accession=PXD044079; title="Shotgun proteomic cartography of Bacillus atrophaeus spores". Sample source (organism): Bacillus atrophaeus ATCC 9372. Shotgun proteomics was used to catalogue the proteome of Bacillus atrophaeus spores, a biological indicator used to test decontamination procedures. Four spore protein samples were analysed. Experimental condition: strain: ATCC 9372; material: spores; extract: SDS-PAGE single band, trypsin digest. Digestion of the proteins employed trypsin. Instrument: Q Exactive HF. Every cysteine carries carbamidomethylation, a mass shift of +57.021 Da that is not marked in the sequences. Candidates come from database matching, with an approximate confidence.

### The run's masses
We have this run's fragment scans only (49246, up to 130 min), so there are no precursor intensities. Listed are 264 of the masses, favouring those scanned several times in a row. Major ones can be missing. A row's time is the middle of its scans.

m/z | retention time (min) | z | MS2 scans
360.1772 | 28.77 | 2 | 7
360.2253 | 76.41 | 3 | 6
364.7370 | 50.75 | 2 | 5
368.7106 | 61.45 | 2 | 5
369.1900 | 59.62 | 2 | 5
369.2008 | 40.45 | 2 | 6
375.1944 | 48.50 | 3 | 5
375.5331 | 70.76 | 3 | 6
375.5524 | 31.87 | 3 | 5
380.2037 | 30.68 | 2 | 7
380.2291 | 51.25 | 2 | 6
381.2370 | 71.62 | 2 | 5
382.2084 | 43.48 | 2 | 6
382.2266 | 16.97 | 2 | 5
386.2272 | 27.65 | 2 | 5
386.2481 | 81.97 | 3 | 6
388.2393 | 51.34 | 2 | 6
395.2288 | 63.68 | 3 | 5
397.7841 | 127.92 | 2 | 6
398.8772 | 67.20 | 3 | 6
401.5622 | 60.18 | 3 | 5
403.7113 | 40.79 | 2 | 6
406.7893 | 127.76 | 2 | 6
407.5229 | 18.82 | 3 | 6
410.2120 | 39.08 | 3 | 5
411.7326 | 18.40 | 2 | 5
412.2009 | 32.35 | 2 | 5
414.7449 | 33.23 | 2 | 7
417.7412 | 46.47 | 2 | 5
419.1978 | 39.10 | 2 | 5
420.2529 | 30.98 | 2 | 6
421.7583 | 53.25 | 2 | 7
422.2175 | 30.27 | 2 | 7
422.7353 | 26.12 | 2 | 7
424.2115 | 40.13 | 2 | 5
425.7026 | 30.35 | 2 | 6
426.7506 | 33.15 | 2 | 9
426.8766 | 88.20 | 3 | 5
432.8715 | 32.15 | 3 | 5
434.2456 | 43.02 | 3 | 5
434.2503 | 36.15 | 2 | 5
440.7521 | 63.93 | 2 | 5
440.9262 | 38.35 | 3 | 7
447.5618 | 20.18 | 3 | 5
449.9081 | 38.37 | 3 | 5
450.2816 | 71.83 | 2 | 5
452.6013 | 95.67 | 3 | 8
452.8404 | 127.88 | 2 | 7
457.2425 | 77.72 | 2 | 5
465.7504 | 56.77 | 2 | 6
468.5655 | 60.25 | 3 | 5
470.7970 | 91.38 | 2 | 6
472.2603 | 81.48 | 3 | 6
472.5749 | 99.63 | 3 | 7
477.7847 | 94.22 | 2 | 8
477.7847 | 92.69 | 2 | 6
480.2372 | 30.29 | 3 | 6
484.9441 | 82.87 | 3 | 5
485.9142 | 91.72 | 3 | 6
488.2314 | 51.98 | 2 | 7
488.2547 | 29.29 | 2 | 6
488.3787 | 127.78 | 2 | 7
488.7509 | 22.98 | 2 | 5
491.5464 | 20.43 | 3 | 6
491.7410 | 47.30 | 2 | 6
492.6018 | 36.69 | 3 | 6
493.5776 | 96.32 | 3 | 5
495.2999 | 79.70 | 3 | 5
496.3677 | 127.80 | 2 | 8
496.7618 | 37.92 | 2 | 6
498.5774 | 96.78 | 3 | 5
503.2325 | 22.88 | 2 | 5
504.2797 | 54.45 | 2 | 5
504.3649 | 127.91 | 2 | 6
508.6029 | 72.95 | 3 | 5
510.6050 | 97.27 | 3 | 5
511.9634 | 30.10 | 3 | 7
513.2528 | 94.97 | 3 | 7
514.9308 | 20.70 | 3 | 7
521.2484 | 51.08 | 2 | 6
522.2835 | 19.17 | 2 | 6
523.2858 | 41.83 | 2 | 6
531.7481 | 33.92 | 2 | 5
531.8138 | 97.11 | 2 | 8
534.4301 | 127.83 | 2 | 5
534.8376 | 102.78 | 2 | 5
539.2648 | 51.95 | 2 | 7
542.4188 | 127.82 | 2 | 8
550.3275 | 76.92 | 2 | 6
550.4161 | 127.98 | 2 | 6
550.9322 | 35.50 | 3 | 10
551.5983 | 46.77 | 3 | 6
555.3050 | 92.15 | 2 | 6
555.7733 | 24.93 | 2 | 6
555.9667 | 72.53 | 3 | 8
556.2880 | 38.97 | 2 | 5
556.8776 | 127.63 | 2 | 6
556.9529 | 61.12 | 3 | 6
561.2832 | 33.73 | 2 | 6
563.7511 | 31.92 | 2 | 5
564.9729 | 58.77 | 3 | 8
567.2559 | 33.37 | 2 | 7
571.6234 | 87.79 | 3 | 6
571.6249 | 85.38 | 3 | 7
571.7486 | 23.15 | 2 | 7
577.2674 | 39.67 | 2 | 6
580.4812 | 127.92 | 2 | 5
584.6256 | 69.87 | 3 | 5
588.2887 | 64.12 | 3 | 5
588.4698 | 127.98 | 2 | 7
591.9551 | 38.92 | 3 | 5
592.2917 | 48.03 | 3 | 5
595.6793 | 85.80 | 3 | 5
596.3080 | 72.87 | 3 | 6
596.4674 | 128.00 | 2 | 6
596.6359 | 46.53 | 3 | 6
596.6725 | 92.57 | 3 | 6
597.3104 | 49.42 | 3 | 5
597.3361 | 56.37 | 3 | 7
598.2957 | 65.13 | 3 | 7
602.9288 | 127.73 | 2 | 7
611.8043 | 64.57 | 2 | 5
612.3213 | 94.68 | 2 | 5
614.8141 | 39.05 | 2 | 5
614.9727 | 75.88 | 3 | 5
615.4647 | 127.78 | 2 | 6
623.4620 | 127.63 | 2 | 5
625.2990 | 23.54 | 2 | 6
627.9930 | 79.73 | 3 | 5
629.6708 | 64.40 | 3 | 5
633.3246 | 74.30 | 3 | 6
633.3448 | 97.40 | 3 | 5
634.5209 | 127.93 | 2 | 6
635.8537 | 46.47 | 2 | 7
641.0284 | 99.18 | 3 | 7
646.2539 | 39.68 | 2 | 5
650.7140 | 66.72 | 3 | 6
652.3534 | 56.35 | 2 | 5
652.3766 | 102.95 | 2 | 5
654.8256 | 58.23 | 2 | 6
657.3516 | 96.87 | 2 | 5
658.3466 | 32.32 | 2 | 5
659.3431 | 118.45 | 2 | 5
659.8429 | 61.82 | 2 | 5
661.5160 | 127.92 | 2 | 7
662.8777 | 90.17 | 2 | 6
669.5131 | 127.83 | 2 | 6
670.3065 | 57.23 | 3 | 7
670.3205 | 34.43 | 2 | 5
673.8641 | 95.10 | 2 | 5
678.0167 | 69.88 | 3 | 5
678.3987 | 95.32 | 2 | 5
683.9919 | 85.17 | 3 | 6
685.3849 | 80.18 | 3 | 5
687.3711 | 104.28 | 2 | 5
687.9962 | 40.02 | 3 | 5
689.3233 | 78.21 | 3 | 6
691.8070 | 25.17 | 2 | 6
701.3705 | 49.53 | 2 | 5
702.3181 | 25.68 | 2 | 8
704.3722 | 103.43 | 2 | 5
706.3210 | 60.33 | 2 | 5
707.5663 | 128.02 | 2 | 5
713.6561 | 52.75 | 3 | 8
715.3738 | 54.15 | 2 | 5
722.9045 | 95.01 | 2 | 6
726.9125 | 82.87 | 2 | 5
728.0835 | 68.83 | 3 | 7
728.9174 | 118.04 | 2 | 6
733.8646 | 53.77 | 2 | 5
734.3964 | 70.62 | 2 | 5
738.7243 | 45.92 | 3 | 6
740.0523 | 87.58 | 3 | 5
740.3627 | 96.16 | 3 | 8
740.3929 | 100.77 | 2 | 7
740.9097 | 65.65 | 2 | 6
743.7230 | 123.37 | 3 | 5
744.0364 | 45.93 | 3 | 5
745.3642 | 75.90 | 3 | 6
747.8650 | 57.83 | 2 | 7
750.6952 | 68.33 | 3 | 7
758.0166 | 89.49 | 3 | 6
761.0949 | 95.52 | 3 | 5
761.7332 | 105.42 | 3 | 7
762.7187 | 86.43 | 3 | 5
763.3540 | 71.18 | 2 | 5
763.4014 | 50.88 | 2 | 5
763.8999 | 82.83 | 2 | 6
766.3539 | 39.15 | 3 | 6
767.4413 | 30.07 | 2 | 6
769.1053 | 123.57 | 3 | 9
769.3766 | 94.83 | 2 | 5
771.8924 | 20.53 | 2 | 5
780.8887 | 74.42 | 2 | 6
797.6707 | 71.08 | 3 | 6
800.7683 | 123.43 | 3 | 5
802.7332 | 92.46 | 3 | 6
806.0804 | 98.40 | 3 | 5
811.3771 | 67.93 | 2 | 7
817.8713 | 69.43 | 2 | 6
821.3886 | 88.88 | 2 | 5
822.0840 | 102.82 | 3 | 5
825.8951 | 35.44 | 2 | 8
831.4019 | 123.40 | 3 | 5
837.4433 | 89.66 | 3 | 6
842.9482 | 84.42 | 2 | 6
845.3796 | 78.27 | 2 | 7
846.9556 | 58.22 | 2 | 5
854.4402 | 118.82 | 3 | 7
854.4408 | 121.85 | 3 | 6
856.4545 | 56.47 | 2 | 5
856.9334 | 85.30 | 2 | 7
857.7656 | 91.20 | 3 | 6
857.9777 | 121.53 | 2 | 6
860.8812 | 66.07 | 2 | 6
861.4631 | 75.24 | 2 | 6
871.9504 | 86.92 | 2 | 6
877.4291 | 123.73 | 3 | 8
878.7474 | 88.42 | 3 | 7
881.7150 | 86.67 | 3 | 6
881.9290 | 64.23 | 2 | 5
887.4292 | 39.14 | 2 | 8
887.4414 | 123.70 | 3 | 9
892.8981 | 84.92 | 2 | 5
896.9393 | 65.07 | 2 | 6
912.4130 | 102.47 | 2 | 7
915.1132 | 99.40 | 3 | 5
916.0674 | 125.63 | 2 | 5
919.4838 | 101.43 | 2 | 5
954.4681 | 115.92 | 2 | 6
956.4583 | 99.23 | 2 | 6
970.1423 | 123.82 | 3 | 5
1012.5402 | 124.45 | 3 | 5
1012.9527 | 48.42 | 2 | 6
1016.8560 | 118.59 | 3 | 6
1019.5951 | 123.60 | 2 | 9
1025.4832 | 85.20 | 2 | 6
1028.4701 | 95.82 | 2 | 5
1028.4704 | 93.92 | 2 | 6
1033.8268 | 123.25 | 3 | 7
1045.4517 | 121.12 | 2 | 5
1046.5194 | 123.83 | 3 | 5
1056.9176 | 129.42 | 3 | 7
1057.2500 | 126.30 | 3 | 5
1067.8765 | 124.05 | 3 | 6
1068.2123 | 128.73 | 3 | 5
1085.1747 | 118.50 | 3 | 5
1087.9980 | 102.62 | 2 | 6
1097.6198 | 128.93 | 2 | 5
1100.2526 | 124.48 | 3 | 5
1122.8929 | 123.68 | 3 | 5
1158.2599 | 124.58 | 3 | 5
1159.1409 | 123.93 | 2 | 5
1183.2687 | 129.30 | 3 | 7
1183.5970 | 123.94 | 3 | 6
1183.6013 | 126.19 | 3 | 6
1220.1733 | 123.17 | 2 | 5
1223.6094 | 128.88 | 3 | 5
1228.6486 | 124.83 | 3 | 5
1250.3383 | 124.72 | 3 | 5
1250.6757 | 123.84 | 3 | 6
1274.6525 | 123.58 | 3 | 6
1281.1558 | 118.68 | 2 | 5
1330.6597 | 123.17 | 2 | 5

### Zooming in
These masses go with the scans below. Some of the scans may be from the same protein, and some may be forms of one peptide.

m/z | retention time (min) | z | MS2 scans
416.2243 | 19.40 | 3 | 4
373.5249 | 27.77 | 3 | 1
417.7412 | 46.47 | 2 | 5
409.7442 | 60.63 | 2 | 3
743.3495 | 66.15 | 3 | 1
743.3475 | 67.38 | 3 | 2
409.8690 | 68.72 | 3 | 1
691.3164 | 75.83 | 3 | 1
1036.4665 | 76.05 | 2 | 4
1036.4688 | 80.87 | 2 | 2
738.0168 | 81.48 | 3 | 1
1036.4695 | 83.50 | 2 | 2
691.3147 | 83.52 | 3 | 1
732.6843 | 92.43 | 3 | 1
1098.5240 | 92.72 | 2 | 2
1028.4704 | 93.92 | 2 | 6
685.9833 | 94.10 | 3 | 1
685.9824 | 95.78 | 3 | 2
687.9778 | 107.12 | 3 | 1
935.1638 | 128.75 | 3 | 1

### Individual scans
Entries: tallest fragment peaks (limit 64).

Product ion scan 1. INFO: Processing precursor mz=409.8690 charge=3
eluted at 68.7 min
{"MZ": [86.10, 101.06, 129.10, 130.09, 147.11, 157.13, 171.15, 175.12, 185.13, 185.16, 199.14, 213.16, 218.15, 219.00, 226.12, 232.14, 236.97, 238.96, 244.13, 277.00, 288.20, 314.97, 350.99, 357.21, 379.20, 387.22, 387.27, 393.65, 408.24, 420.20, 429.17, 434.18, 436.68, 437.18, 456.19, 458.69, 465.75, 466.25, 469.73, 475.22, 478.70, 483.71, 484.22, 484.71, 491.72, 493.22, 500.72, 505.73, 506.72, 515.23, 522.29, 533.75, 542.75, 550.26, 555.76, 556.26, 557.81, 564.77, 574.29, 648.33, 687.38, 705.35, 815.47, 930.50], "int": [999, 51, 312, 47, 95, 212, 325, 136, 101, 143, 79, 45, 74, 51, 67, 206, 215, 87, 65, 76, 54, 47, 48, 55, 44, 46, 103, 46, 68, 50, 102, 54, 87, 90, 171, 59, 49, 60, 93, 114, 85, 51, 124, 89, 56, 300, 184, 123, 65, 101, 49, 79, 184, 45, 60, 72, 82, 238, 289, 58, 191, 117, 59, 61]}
Ranked matches: unassigned
A peptide near this m/z would explain some peaks: IALDKLVQDGR/3 at m/z 409.91, with y1 175.12, b2 185.13, y2 232.14, y4 475.22, y5 574.29, y6 687.38, y7 815.47, y8 930.50

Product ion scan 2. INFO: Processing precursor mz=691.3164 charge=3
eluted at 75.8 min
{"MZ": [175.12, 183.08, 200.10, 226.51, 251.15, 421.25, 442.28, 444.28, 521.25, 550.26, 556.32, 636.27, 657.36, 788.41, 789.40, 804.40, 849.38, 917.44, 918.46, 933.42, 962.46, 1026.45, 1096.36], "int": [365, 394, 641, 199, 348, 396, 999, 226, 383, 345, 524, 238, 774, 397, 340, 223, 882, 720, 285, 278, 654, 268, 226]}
Ranked matches:
1. AQASMM(+15.99)TM(+15.99)ASLEMTNPAVR | very low
2. AQASM(+15.99)MTM(+15.99)ASLEMTNPAVR | very low
3. AQASM(+15.99)M(+15.99)TMASLEMTNPAVR | very low
Localization is not certain.
Protein: Spore coat protein (BATR1942_02180, A0ABM5LUP9)
Explained peaks, assuming the first:
y1	175.12
y4	442.28
y5	556.32
y6	657.36
y7	788.41
y8	917.44
b2	200.10
y15-NH3²⁺	849.38
b2-NH3	183.08

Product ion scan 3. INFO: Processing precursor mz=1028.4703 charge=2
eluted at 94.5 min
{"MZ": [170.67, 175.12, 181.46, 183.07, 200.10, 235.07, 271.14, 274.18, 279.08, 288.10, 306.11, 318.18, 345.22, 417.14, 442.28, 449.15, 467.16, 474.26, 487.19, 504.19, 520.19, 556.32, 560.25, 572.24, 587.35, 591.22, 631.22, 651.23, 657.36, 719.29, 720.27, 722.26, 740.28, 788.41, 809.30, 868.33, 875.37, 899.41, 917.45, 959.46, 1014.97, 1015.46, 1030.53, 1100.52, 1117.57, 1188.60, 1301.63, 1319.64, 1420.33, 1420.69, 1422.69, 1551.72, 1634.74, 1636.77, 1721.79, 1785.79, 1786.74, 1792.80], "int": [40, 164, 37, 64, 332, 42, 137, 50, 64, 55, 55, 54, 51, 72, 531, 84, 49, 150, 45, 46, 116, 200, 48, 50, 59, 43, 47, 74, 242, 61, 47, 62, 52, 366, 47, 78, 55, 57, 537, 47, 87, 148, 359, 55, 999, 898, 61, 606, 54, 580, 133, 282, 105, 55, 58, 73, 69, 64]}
Ranked matches:
1. AQASM(+15.99)MTMASLEMTNPAVR | high
Protein: Spore coat protein (BATR1942_02180, A0ABM5LUP9)
Explained peaks:
y1	175.12
y2	274.18
y3	345.22
y4	442.28
y5	556.32
y6	657.36
y7	788.41
y8	917.45
y9	1030.53
y10	1117.57
y11	1188.60
y12	1319.64
y13	1420.69
y14	1551.72
y16	1785.79
b2	200.10
b3	271.14
b8	868.33
y12-H2O	1301.63
y16-CH4SO	1721.79
b2-NH3	183.07
b5-H2O	487.19
b7-H2O	719.29
b7-NH3	720.27
b9-CH4SO	875.37
internal SM(+15.99)	235.07
internal M(+15.99)M	279.08
internal ASM(+15.99)-H2O	288.10
internal ASM(+15.99)	306.11
internal SM(+15.99)MT	467.16

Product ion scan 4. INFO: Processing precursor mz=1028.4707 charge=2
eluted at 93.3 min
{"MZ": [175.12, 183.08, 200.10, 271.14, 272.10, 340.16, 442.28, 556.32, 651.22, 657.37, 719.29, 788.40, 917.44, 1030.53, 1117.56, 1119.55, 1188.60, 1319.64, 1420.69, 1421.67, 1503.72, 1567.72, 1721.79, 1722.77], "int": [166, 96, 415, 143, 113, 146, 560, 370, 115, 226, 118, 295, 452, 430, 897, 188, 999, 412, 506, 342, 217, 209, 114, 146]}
The same precursor as scan 3. A modification may sit on another residue here, which would move the fragments between the two sites. Recurring here: that scan's y6, y7, y8, y9, y10, y11, y12 and y13.
Ranked matches:
1. AQASMM(+15.99)TMASLEMTNPAVR | fairly high
Protein: Spore coat protein (BATR1942_02180, A0ABM5LUP9)
Explained peaks:
y1	175.12
y4	442.28
y5	556.32
y6	657.37
y7	788.40
y8	917.44
y9	1030.53
y10	1117.56
y11	1188.60
y12	1319.64
y13	1420.69
y14	1567.72
b2	200.10
b3	271.14
y14-CH4SO	1503.72
y16-CH4SO	1721.79
b2-NH3	183.08
b4-H2O	340.16
b7-H2O	719.29

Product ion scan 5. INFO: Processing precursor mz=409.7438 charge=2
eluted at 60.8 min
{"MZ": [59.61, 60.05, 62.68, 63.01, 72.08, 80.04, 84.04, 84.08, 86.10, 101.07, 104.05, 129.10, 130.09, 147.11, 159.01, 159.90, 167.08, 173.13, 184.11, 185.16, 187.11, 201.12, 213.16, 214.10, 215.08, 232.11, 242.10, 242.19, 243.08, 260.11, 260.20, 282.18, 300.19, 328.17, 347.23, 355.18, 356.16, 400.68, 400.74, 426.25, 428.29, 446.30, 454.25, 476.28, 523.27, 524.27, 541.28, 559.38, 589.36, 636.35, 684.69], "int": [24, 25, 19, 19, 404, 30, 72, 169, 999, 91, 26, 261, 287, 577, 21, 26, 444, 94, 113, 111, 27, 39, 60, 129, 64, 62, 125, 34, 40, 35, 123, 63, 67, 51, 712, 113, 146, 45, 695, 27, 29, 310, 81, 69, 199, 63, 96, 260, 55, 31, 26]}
Ranked matches:
1. QMLVSIK | high
Protein: Spore coat protein (BATR1942_02180, A0ABM5LUP9)
Explained peaks:
y1	147.11
y2	260.20
y3	347.23
y4	446.30
y5	559.38
b2	260.11
y1-H2O	129.10
y1-NH3	130.09
y2-H2O	242.19
y4-H2O	428.29
b2-H2O	242.10
b2-NH3	243.08
b3-H2O	355.18
b3-NH3	356.16
b4-H2O	454.25
b5-H2O	541.28
a1	101.07
a2	232.11
precursor-H2O²⁺	400.74
internal SI-CO	173.13
internal LV-CO	185.16
internal VS	187.11
internal SI	201.12
internal LV	213.16
internal LVS-H2O	282.18
internal LVS	300.19
immonium S	60.05
immonium V	72.08
immonium Q-NH3	84.04
immonium K-NH3	84.08
immonium L/I	86.10
immonium M	104.05

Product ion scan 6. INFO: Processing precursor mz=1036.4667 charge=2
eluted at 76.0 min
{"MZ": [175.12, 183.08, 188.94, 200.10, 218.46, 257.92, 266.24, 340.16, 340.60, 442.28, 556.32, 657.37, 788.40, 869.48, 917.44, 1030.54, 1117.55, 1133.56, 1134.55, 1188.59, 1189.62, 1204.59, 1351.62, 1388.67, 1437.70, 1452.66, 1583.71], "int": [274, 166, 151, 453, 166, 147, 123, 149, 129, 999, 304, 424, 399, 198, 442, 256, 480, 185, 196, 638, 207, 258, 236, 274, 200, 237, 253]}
Relative to scan 4, the neutral mass is about 15.99 Da heavier. Shared peaks include that scan's y4, y5, y6, y7, y8, y9, y10 and y11. Shifted by that mass: scan 4's y14 to 1583.71.
Ranked matches:
1. AQASMM(+15.99)TM(+15.99)ASLEMTNPAVR | fairly high
Protein: Spore coat protein (BATR1942_02180, A0ABM5LUP9)
Explained peaks:
y1	175.12
y4	442.28
y5	556.32
y6	657.37
y7	788.40
y8	917.44
y9	1030.54
y10	1117.55
y11	1188.59
y14	1583.71
b2	200.10
b2-NH3	183.08
b4-H2O	340.16

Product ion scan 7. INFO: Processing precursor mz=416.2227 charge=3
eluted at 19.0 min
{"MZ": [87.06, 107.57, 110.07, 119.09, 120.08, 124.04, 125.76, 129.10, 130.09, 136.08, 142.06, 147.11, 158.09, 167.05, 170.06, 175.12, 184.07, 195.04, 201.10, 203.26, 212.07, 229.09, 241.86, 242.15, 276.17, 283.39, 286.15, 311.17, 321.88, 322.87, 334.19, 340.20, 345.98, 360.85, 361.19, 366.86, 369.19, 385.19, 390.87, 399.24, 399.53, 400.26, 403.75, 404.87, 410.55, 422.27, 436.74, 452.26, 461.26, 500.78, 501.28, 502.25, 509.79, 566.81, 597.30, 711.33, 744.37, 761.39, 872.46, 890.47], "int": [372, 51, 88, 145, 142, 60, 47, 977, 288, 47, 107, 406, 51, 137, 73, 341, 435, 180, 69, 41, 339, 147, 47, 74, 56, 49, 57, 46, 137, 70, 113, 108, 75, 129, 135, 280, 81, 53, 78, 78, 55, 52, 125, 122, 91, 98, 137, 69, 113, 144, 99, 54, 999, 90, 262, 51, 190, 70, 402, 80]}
Ranked matches:
1. NNPDRVEFKK | high
Protein: Large ribosomal subunit protein bL33 (rpmG, A0ABM5LZ52)
Explained peaks:
y1	147.11
y3	422.27
y6²⁺	403.75
y7²⁺	461.26
y8²⁺	509.79
y8³⁺	340.20
y9²⁺	566.81
b2	229.09
y1-H2O	129.10
y1-NH3	130.09
y7-H2O²⁺	452.26
y8-H2O²⁺	500.78
y8-NH3²⁺	501.28
b2-NH3	212.07
a1	87.06
a2	201.10
precursor-NH3³⁺	410.55
internal PDR	369.19
internal PDRVE	597.30
internal PDRVEF	744.37
immonium F	120.08

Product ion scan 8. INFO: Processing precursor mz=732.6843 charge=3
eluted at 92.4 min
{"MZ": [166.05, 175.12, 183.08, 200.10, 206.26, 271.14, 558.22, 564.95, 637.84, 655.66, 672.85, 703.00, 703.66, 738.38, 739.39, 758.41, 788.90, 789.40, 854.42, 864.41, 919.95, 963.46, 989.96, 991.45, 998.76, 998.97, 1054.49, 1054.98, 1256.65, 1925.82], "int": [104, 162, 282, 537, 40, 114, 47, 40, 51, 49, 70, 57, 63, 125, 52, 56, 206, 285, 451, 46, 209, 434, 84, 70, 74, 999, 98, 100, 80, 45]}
Compared with scan 4, this peptide measures about 140.10 Da heavier. Shared peaks include scan 4's b2, b3 and y1.
Ranked matches:
1. AQASMMTMASLEMTNPAVRR | fairly high
Protein: Spore coat protein (BATR1942_02180, A0ABM5LUP9)
Explained peaks:
y1	175.12
y12²⁺	672.85
y13²⁺	738.38
y14²⁺	788.90
y15²⁺	854.42
y16²⁺	919.95
y17²⁺	963.46
y18²⁺	998.97
b2	200.10
b3	271.14
y11-NH3	1256.65
y18-H2O²⁺	989.96
y19-NH3²⁺	1054.49
b2-NH3	183.08
y14²⁺ M+1	789.40

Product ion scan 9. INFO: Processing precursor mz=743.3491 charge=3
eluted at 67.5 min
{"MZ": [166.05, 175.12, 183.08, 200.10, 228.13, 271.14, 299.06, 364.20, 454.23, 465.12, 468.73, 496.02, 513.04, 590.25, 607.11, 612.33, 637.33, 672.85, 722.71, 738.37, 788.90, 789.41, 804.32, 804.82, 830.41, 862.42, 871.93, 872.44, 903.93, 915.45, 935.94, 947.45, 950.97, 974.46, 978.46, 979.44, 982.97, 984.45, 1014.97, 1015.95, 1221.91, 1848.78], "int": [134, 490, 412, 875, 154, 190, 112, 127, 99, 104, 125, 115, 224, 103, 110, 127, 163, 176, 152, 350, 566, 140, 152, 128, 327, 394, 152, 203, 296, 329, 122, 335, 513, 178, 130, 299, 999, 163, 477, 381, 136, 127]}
Compared with scan 8, the neutral mass is about 31.99 Da heavier. The peaks in common include scan 8's b2, b3, y1, y12²⁺, y13²⁺ and y14²⁺. Shifted by that mass, divided by the ion's charge: that scan's y16²⁺ to 935.94, y17²⁺ to 979.44, y18²⁺ to 1014.97.
Ranked matches:
1. AQASM(+15.99)M(+15.99)TMASLEMTNPAVRR | fairly high
Protein: Spore coat protein (BATR1942_02180, A0ABM5LUP9)
Explained peaks:
y1	175.12
y11²⁺	637.33
y12²⁺	672.85
y13²⁺	738.37
y14²⁺	788.90
y15²⁺	862.42
y16²⁺	935.94
y17²⁺	979.44
y18²⁺	1014.97
b2	200.10
b3	271.14
y15-CH4SO²⁺	830.41
y16-CH4SO²⁺	903.93
y17-CH4SO²⁺	947.45
y18-CH4SO²⁺	982.97
b2-NH3	183.08

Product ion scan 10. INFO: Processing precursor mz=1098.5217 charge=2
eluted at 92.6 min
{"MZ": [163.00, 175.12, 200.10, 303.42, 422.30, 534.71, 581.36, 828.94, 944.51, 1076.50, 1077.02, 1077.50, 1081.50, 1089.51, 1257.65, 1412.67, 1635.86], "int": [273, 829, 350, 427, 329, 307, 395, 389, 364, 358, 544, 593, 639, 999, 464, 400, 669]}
Ranked matches:
1. AQASMMTMASLEMTNPAVRR | low
Protein: Spore coat protein (BATR1942_02180, A0ABM5LUP9), if the peptide is right
Explained peaks:
y1	175.12
y8	944.51
b2	200.10
y5-NH3	581.36
precursor-H2O²⁺	1089.51

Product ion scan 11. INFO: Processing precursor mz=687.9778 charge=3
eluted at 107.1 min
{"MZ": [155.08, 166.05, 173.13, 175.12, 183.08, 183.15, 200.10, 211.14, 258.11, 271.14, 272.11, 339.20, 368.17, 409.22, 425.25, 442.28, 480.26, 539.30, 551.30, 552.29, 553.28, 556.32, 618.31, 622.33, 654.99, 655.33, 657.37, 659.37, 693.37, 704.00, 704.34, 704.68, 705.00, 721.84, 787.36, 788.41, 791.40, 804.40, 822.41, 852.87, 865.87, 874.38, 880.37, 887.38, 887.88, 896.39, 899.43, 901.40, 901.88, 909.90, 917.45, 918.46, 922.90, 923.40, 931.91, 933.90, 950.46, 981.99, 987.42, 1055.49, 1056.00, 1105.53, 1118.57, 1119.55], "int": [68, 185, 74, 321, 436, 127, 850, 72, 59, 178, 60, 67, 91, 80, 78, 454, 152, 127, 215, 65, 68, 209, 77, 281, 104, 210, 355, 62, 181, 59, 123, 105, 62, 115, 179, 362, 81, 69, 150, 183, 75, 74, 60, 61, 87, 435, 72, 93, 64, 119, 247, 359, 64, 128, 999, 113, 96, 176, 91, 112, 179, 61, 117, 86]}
Relative to scan 4, this peptide measures about 5.98 Da heavier. Shared peaks include that scan's b2, b3, y1, y4, y5, y6 and y7.
Ranked matches:
1. AQASMMTMASLEMTNPAVR plus a sodium ion in place of a proton (+21.982 Da), site not determined | fairly high
Protein: Spore coat protein (BATR1942_02180, A0ABM5LUP9)
Explained peaks:
y1	175.12
y4	442.28
y5	556.32
y6	657.37
y7	788.41
y13²⁺	721.84
y14²⁺	787.36
y15²⁺	852.87
y16²⁺	896.39
y17²⁺	931.91
b2	200.10
b3	271.14
y4-NH3	425.25
y5-NH3	539.30
y16-H2O²⁺	887.38
y16-NH3²⁺	887.88
y17-H2O²⁺	922.90
y17-NH3²⁺	923.40
y18-NH3²⁺	987.42
b2-NH3	183.08

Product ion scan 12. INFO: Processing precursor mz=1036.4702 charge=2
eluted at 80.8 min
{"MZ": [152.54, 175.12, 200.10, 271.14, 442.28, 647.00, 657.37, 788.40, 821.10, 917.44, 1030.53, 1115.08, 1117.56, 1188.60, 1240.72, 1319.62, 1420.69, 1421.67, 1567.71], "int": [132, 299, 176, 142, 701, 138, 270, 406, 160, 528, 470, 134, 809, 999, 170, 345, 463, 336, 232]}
Same precursor as scan 6, but 5 min later. A modification may sit on another residue here, which would move the fragments between the two sites. Recurring here: that scan's y1, y4, y6, y7, y8, y9, y10 and y11.
Ranked matches:
1. AQASM(+15.99)M(+15.99)TMASLEMTNPAVR | high
Protein: Spore coat protein (BATR1942_02180, A0ABM5LUP9)
Explained peaks:
y1	175.12
y4	442.28
y6	657.37
y7	788.40
y8	917.44
y9	1030.53
y10	1117.56
y11	1188.60
y12	1319.62
y13	1420.69
y14	1567.71
b2	200.10
b3	271.14

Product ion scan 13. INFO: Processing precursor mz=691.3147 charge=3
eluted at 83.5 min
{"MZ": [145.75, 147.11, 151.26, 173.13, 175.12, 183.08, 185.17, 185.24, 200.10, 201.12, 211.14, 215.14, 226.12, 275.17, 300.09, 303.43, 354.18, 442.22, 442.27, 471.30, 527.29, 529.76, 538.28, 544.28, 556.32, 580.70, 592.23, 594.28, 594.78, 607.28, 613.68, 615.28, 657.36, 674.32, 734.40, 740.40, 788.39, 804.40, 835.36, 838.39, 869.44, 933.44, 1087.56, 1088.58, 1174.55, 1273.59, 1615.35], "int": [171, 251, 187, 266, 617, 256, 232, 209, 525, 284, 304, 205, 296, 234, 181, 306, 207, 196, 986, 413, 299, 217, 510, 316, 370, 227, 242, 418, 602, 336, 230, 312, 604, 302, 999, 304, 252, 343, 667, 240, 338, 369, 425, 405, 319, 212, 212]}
Ranked matches:
1. AQASMMTM(+15.99)ASLEM(+15.99)TNPAVR | very low
2. AQASMM(+15.99)TMASLEM(+15.99)TNPAVR | very low
3. AQASM(+15.99)MTMASLEM(+15.99)TNPAVR | very low
Localization is not certain.
Protein: Spore coat protein (BATR1942_02180, A0ABM5LUP9)
Explained peaks, assuming the first:
y1	175.12
y4	442.27
y5	556.32
y6	657.36
y7	804.40
y8	933.44
b2	200.10
y7-CH4SO	740.40
y8-CH4SO	869.44
y11-NH3²⁺	594.28
b2-NH3	183.08
y11-NH3²⁺ M+1	594.78

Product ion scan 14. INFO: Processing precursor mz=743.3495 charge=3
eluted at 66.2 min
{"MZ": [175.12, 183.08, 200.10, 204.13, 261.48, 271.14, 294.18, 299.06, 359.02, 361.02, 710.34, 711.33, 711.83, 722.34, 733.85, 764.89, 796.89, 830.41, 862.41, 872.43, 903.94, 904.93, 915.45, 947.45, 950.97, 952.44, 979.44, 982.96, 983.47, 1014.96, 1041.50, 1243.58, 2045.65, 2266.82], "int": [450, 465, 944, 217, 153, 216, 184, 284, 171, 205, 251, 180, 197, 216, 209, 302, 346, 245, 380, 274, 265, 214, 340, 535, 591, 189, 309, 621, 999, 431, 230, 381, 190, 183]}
The same precursor as scan 9. A modification may sit on another residue here, which would move the fragments between the two sites. Recurring here: that scan's b2, b3, y1, y15²⁺, y17²⁺ and y18²⁺.
Ranked matches:
1. AQASM(+15.99)MTM(+15.99)ASLEMTNPAVRR | low
2. AQASM(+15.99)MTMASLEM(+15.99)TNPAVRR | very low
Localization is not certain.
Protein: Spore coat protein (BATR1942_02180, A0ABM5LUP9)
Explained peaks, assuming the first:
y1	175.12
y14²⁺	796.89
y15²⁺	862.41
y17²⁺	979.44
y18²⁺	1014.96
b2	200.10
b3	271.14
y14-CH4SO²⁺	764.89
y15-CH4SO²⁺	830.41
y17-CH4SO²⁺	947.45
y18-CH4SO²⁺	982.96
b2-NH3	183.08
y18-CH4SO²⁺ M+1	983.47

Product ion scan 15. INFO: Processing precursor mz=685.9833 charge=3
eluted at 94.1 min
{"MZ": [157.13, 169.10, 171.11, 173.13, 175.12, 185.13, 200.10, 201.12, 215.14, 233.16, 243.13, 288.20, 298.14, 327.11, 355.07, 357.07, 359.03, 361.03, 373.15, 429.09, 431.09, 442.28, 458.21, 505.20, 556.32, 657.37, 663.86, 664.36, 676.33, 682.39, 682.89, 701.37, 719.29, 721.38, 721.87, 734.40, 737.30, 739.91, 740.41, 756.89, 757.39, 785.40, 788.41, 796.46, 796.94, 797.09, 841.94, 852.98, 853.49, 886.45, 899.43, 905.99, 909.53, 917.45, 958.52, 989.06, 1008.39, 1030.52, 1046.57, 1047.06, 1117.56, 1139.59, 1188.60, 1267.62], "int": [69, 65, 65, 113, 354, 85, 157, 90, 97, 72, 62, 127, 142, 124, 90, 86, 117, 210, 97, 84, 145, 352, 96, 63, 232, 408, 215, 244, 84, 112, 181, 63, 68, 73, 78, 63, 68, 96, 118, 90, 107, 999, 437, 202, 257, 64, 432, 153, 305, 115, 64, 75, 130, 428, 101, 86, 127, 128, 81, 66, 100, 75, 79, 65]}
The same neutral mass as scan 4, in a different charge state. A modification may sit on another residue here, which would move the fragments between the two sites. The peaks in common include that scan's y4, y5, y6, y7, y8, y9, y10 and y11.
Ranked matches:
1. AQASM(+15.99)MTMASLEMTNPAVR | fairly high
2. AQASMM(+15.99)TMASLEMTNPAVR | very low
Localization is not certain.
Protein: Spore coat protein (BATR1942_02180, A0ABM5LUP9)
Explained peaks, assuming the first:
y1	175.12
y4	442.28
y5	556.32
y6	657.37
y7	788.41
y8	917.45
y9	1030.52
y10	1117.56
y11	1188.60
b2	200.10
b5	505.20
b7	737.30
y8-H2O	899.43
b7-H2O	719.29
b10-H2O	1008.39

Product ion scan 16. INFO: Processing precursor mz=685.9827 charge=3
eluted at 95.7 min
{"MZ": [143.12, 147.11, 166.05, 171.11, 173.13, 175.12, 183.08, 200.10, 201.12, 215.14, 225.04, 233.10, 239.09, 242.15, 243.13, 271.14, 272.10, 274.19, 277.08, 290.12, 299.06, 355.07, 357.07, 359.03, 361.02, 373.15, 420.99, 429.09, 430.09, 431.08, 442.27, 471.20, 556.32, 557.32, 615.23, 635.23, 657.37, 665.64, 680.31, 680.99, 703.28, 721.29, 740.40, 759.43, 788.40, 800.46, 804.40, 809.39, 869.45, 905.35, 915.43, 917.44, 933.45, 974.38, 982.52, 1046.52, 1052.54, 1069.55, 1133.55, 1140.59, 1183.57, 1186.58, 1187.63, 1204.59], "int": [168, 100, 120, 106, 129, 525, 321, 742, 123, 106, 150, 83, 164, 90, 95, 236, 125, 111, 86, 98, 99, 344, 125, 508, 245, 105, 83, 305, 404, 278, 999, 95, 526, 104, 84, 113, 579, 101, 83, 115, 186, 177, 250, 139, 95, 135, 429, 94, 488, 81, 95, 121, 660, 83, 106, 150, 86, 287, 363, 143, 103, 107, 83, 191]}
Same neutral mass as scan 3, in a different charge state. A modification may sit on another residue here, which would move the fragments between the two sites. Shared peaks include that scan's b2, b3, y1, y2, y4, y5 and y6.
Ranked matches:
1. AQASMMTMASLEM(+15.99)TNPAVR | high
Protein: Spore coat protein (BATR1942_02180, A0ABM5LUP9)
Explained peaks:
y1	175.12
y2	274.19
y4	442.27
y5	556.32
y6	657.37
y7	804.40
y8	933.45
y9	1046.52
y10	1133.55
y11	1204.59
b2	200.10
b3	271.14
b7	721.29
y7-CH4SO	740.40
y8-CH4SO	869.45
y8-H2O	915.43
y9-CH4SO	982.52
y11-CH4SO	1140.59
y11-H2O	1186.58
b2-NH3	183.08
b5-H2O	471.20
b7-H2O	703.28
precursor-NH3³⁺	680.31
internal AV-CO	143.12
internal AV	171.11
internal SL-CO	173.13
internal SL	201.12
internal LE-CO	215.14
internal MT	233.10
internal LE	243.13
internal ASM-H2O	272.10
internal EM(+15.99)	277.08
internal ASM	290.12

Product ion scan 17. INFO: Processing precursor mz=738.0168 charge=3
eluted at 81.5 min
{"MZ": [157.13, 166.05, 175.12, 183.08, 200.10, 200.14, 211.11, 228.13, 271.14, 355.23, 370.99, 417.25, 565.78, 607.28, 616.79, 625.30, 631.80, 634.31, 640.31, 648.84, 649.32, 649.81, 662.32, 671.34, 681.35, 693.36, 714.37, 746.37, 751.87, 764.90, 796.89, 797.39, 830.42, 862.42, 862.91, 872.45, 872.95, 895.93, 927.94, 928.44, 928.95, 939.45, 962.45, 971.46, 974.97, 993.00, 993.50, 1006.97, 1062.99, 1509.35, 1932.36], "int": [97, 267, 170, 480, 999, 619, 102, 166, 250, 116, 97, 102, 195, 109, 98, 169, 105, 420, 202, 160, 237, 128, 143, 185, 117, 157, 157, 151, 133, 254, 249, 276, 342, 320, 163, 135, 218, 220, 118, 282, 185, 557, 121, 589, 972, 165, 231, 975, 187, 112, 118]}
Against scan 9, the neutral mass is about 16.00 Da lighter. Shared peaks include scan 9's b2, b3, y1 and y15²⁺. Shifted by that mass, divided by the ion's charge: that scan's y16²⁺ to 927.94, y17²⁺ to 971.46, y18²⁺ to 1006.97.
Ranked matches:
1. AQASMMTM(+15.99)ASLEMTNPAVRR | low
2. AQASMMTMASLEM(+15.99)TNPAVRR | very low
Localization is not certain.
Protein: Spore coat protein (BATR1942_02180, A0ABM5LUP9)
Explained peaks, assuming the first:
y1	175.12
y13²⁺	746.37
y14²⁺	796.89
y15²⁺	862.42
y16²⁺	927.94
y17²⁺	971.46
y18²⁺	1006.97
b2	200.10
b3	271.14
y14-CH4SO²⁺	764.90
y15-CH4SO²⁺	830.42
y16-CH4SO²⁺	895.93
y17-CH4SO²⁺	939.45
y17-H2O²⁺	962.45
y18-CH4SO²⁺	974.97
b2-NH3	183.08
y14²⁺ M+1	797.39

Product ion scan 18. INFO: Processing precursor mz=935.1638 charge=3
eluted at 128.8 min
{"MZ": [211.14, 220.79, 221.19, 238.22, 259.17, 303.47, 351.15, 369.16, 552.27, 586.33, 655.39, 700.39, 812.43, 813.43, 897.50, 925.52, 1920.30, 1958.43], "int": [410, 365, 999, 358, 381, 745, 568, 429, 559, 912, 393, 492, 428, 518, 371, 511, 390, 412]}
Ranked matches:
1. RVLSAQIQQFVEMAFEIFLYQNK as its M+1 isotope | fairly high
Protein: Spore coat protein (BATR1942_02180, A0ABM5LUP9)
Explained peaks:
y4	552.27
y6	812.43
y7	925.52
b6	655.39
b10²⁺	586.33
b12²⁺	700.39
y6 M+1	813.43

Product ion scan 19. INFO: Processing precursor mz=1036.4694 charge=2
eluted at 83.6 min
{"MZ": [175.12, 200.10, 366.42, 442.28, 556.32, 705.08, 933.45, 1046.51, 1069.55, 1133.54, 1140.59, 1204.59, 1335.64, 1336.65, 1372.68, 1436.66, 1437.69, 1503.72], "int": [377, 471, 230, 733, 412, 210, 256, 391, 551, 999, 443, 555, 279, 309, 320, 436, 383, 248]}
Same precursor as scan 12, but 3 min later. A modification may sit on another residue here, which would move the fragments between the two sites. The peaks in common include scan 12's b2, y1 and y4.
Ranked matches:
1. AQASMM(+15.99)TMASLEM(+15.99)TNPAVR | low
2. AQASM(+15.99)MTMASLEM(+15.99)TNPAVR | very low
Localization is not certain.
Protein: Spore coat protein (BATR1942_02180, A0ABM5LUP9)
Explained peaks, assuming the first:
y1	175.12
y4	442.28
y5	556.32
y8	933.45
y9	1046.51
y11	1204.59
y12	1335.64
b2	200.10
y12 M+1	1336.65

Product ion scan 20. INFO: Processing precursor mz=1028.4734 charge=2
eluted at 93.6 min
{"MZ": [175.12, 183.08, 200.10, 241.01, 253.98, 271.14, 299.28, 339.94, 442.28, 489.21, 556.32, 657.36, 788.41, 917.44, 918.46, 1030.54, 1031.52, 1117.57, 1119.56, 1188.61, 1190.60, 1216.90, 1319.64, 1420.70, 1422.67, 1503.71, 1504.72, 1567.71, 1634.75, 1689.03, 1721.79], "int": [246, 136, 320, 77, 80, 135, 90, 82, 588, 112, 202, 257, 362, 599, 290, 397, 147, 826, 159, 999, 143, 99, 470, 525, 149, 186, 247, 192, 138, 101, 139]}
Same neutral mass as scan 15, in a different charge state and at about the same time. A modification may sit on another residue here, which would move the fragments between the two sites. Shared peaks include scan 15's y4, y5, y6, y7, y8, y9, y10 and y11.
Ranked matches:
1. AQASMM(+15.99)TMASLEMTNPAVR | high
Protein: Spore coat protein (BATR1942_02180, A0ABM5LUP9)
Explained peaks:
y1	175.12
y4	442.28
y5	556.32
y6	657.36
y7	788.41
y8	917.44
y9	1030.54
y10	1117.57
y11	1188.61
y12	1319.64
y13	1420.70
b2	200.10
b3	271.14
b5	489.21
b2-NH3	183.08

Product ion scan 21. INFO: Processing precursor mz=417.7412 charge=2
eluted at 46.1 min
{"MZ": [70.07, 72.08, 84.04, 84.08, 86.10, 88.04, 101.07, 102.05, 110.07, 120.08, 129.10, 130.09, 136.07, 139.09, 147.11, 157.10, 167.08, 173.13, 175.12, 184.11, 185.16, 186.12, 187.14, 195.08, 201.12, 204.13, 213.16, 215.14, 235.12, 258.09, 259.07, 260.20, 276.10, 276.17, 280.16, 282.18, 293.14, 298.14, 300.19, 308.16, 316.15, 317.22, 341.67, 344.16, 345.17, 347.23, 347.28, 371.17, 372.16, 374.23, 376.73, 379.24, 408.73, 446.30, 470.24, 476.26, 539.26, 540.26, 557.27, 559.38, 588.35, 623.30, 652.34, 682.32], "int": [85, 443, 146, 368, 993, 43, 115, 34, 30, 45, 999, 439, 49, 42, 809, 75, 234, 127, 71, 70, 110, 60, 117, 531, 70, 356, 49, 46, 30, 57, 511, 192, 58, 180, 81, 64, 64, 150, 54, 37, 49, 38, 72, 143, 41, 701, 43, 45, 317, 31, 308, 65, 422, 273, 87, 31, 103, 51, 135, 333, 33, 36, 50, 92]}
Relative to scan 5, this peptide measures about 15.99 Da heavier. Recurring here: that scan's y1, y2, y3, y4 and y5. Moved by the same mass: scan 5's b2 to 276.10.
Ranked matches:
1. QM(+15.99)LVSIK | high
Protein: Spore coat protein (BATR1942_02180, A0ABM5LUP9)
Explained peaks:
y1	147.11
y2	260.20
y3	347.23
y4	446.30
y5	559.38
b2	276.10
y1-H2O	129.10
y1-NH3	130.09
y4-NH3²⁺	215.14
b2-H2O	258.09
b2-NH3	259.07
b3-H2O	371.17
b3-NH3	372.16
b4-H2O	470.24
b5-H2O	557.27
a1	101.07
precursor-H2O²⁺	408.73
internal SI-CO	173.13
internal LV-CO	185.16
internal SI	201.12
internal LV	213.16
internal LVS-H2O	282.18
internal LVS	300.19
immonium V	72.08
immonium Q-NH3	84.04
immonium K-NH3	84.08
immonium L/I	86.10

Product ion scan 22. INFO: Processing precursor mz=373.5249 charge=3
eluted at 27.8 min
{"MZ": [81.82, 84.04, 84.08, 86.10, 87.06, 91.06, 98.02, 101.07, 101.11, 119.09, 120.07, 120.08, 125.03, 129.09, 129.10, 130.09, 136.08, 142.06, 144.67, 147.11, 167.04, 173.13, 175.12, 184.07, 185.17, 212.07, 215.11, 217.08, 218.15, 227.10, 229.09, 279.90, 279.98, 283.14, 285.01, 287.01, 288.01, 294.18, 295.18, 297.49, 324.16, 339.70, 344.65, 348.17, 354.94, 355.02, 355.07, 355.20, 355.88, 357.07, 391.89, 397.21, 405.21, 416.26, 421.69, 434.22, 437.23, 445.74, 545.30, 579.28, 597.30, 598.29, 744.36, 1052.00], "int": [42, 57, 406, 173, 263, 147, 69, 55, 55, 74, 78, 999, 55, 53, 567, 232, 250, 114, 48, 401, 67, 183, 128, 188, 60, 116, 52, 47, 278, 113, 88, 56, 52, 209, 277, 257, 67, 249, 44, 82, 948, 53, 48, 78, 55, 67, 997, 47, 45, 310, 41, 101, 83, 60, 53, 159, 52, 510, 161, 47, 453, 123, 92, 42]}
Compared with scan 7, the neutral mass is about 128.09 Da lighter. Shared peaks include scan 7's b2 and y1. Moved by the same mass, divided by the ion's charge: that scan's y3 to 294.18 (y2 here), y6²⁺ to 339.70 (y5²⁺ here), y7²⁺ to 397.21 (y6²⁺ here), y8²⁺ to 445.74 (y7²⁺ here), y8³⁺ to 297.49 (y7³⁺ here).
Ranked matches:
1. NNPDRVEFK | high
Protein: Large ribosomal subunit protein bL33 (rpmG, A0ABM5LZ52)
Explained peaks:
y1	147.11
y2	294.18
y5²⁺	339.70
y6²⁺	397.21
y7²⁺	445.74
y7³⁺	297.49
b2	229.09
y1-H2O	129.10
y1-NH3	130.09
y3-H2O	405.21
y7-NH3²⁺	437.23
b2-NH3	212.07
a1	87.06
internal PDRVE	597.30
internal PDRVEF	744.36
immonium E-H2O	84.04
immonium K-NH3	84.08
immonium K	101.11
immonium F	120.08

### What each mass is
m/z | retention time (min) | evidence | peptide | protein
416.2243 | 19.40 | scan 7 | NNPDRVEFKK | rpmG
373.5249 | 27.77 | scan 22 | NNPDRVEFK | rpmG
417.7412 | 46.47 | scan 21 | QM(+15.99)LVSIK | Spore coat protein (A0ABM5LUP9)
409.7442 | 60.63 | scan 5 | QMLVSIK | Spore coat protein (A0ABM5LUP9)
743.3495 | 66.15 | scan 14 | AQASM(+15.99)MTM(+15.99)ASLEMTNPAVRR (site uncertain) | Spore coat protein (A0ABM5LUP9)
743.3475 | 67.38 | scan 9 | AQASM(+15.99)M(+15.99)TMASLEMTNPAVRR | Spore coat protein (A0ABM5LUP9)
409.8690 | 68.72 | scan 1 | unknown | -
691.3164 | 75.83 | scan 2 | AQASMM(+15.99)TM(+15.99)ASLEMTNPAVR (site uncertain) | Spore coat protein (A0ABM5LUP9)
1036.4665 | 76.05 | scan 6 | AQASMM(+15.99)TM(+15.99)ASLEMTNPAVR | Spore coat protein (A0ABM5LUP9)
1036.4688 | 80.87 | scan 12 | AQASM(+15.99)M(+15.99)TMASLEMTNPAVR | Spore coat protein (A0ABM5LUP9)
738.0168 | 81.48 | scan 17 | AQASMMTM(+15.99)ASLEMTNPAVRR (site uncertain) | Spore coat protein (A0ABM5LUP9)
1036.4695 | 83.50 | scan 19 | AQASMM(+15.99)TMASLEM(+15.99)TNPAVR (site uncertain) | Spore coat protein (A0ABM5LUP9)
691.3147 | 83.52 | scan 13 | AQASMMTM(+15.99)ASLEM(+15.99)TNPAVR (site uncertain) | Spore coat protein (A0ABM5LUP9)
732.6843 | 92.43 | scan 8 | AQASMMTMASLEMTNPAVRR | Spore coat protein (A0ABM5LUP9)
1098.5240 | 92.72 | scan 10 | AQASMMTMASLEMTNPAVRR (uncertain) | Spore coat protein (A0ABM5LUP9), if the peptide is right
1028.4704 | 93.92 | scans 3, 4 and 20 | AQASM(+15.99)MTMASLEMTNPAVR | Spore coat protein (A0ABM5LUP9)
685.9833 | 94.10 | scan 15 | AQASM(+15.99)MTMASLEMTNPAVR (site uncertain) | Spore coat protein (A0ABM5LUP9)
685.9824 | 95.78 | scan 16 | AQASMMTMASLEM(+15.99)TNPAVR | Spore coat protein (A0ABM5LUP9)
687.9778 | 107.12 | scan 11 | AQASMMTMASLEMTNPAVR + a sodium ion in place of a proton (+21.982 Da) (site open) | Spore coat protein (A0ABM5LUP9)
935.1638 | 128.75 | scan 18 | RVLSAQIQQFVEMAFEIFLYQNK as its M+1 isotope | Spore coat protein (A0ABM5LUP9)

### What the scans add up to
- Scans 2, 3, 4, 5, 6, 8, 9, 11, 12, 13, 14, 15, 16, 17, 18, 19, 20 and 21: 4 peptides of Spore coat protein (BATR1942_02180, A0ABM5LUP9). These scans cover residues 100-148 of its 191 residues. Scan 10 may belong here too.
- Scans 7 and 22: 2 peptides of Large ribosomal subunit protein bL33 (rpmG, A0ABM5LZ52). These scans cover residues 25-34 of its 49 residues.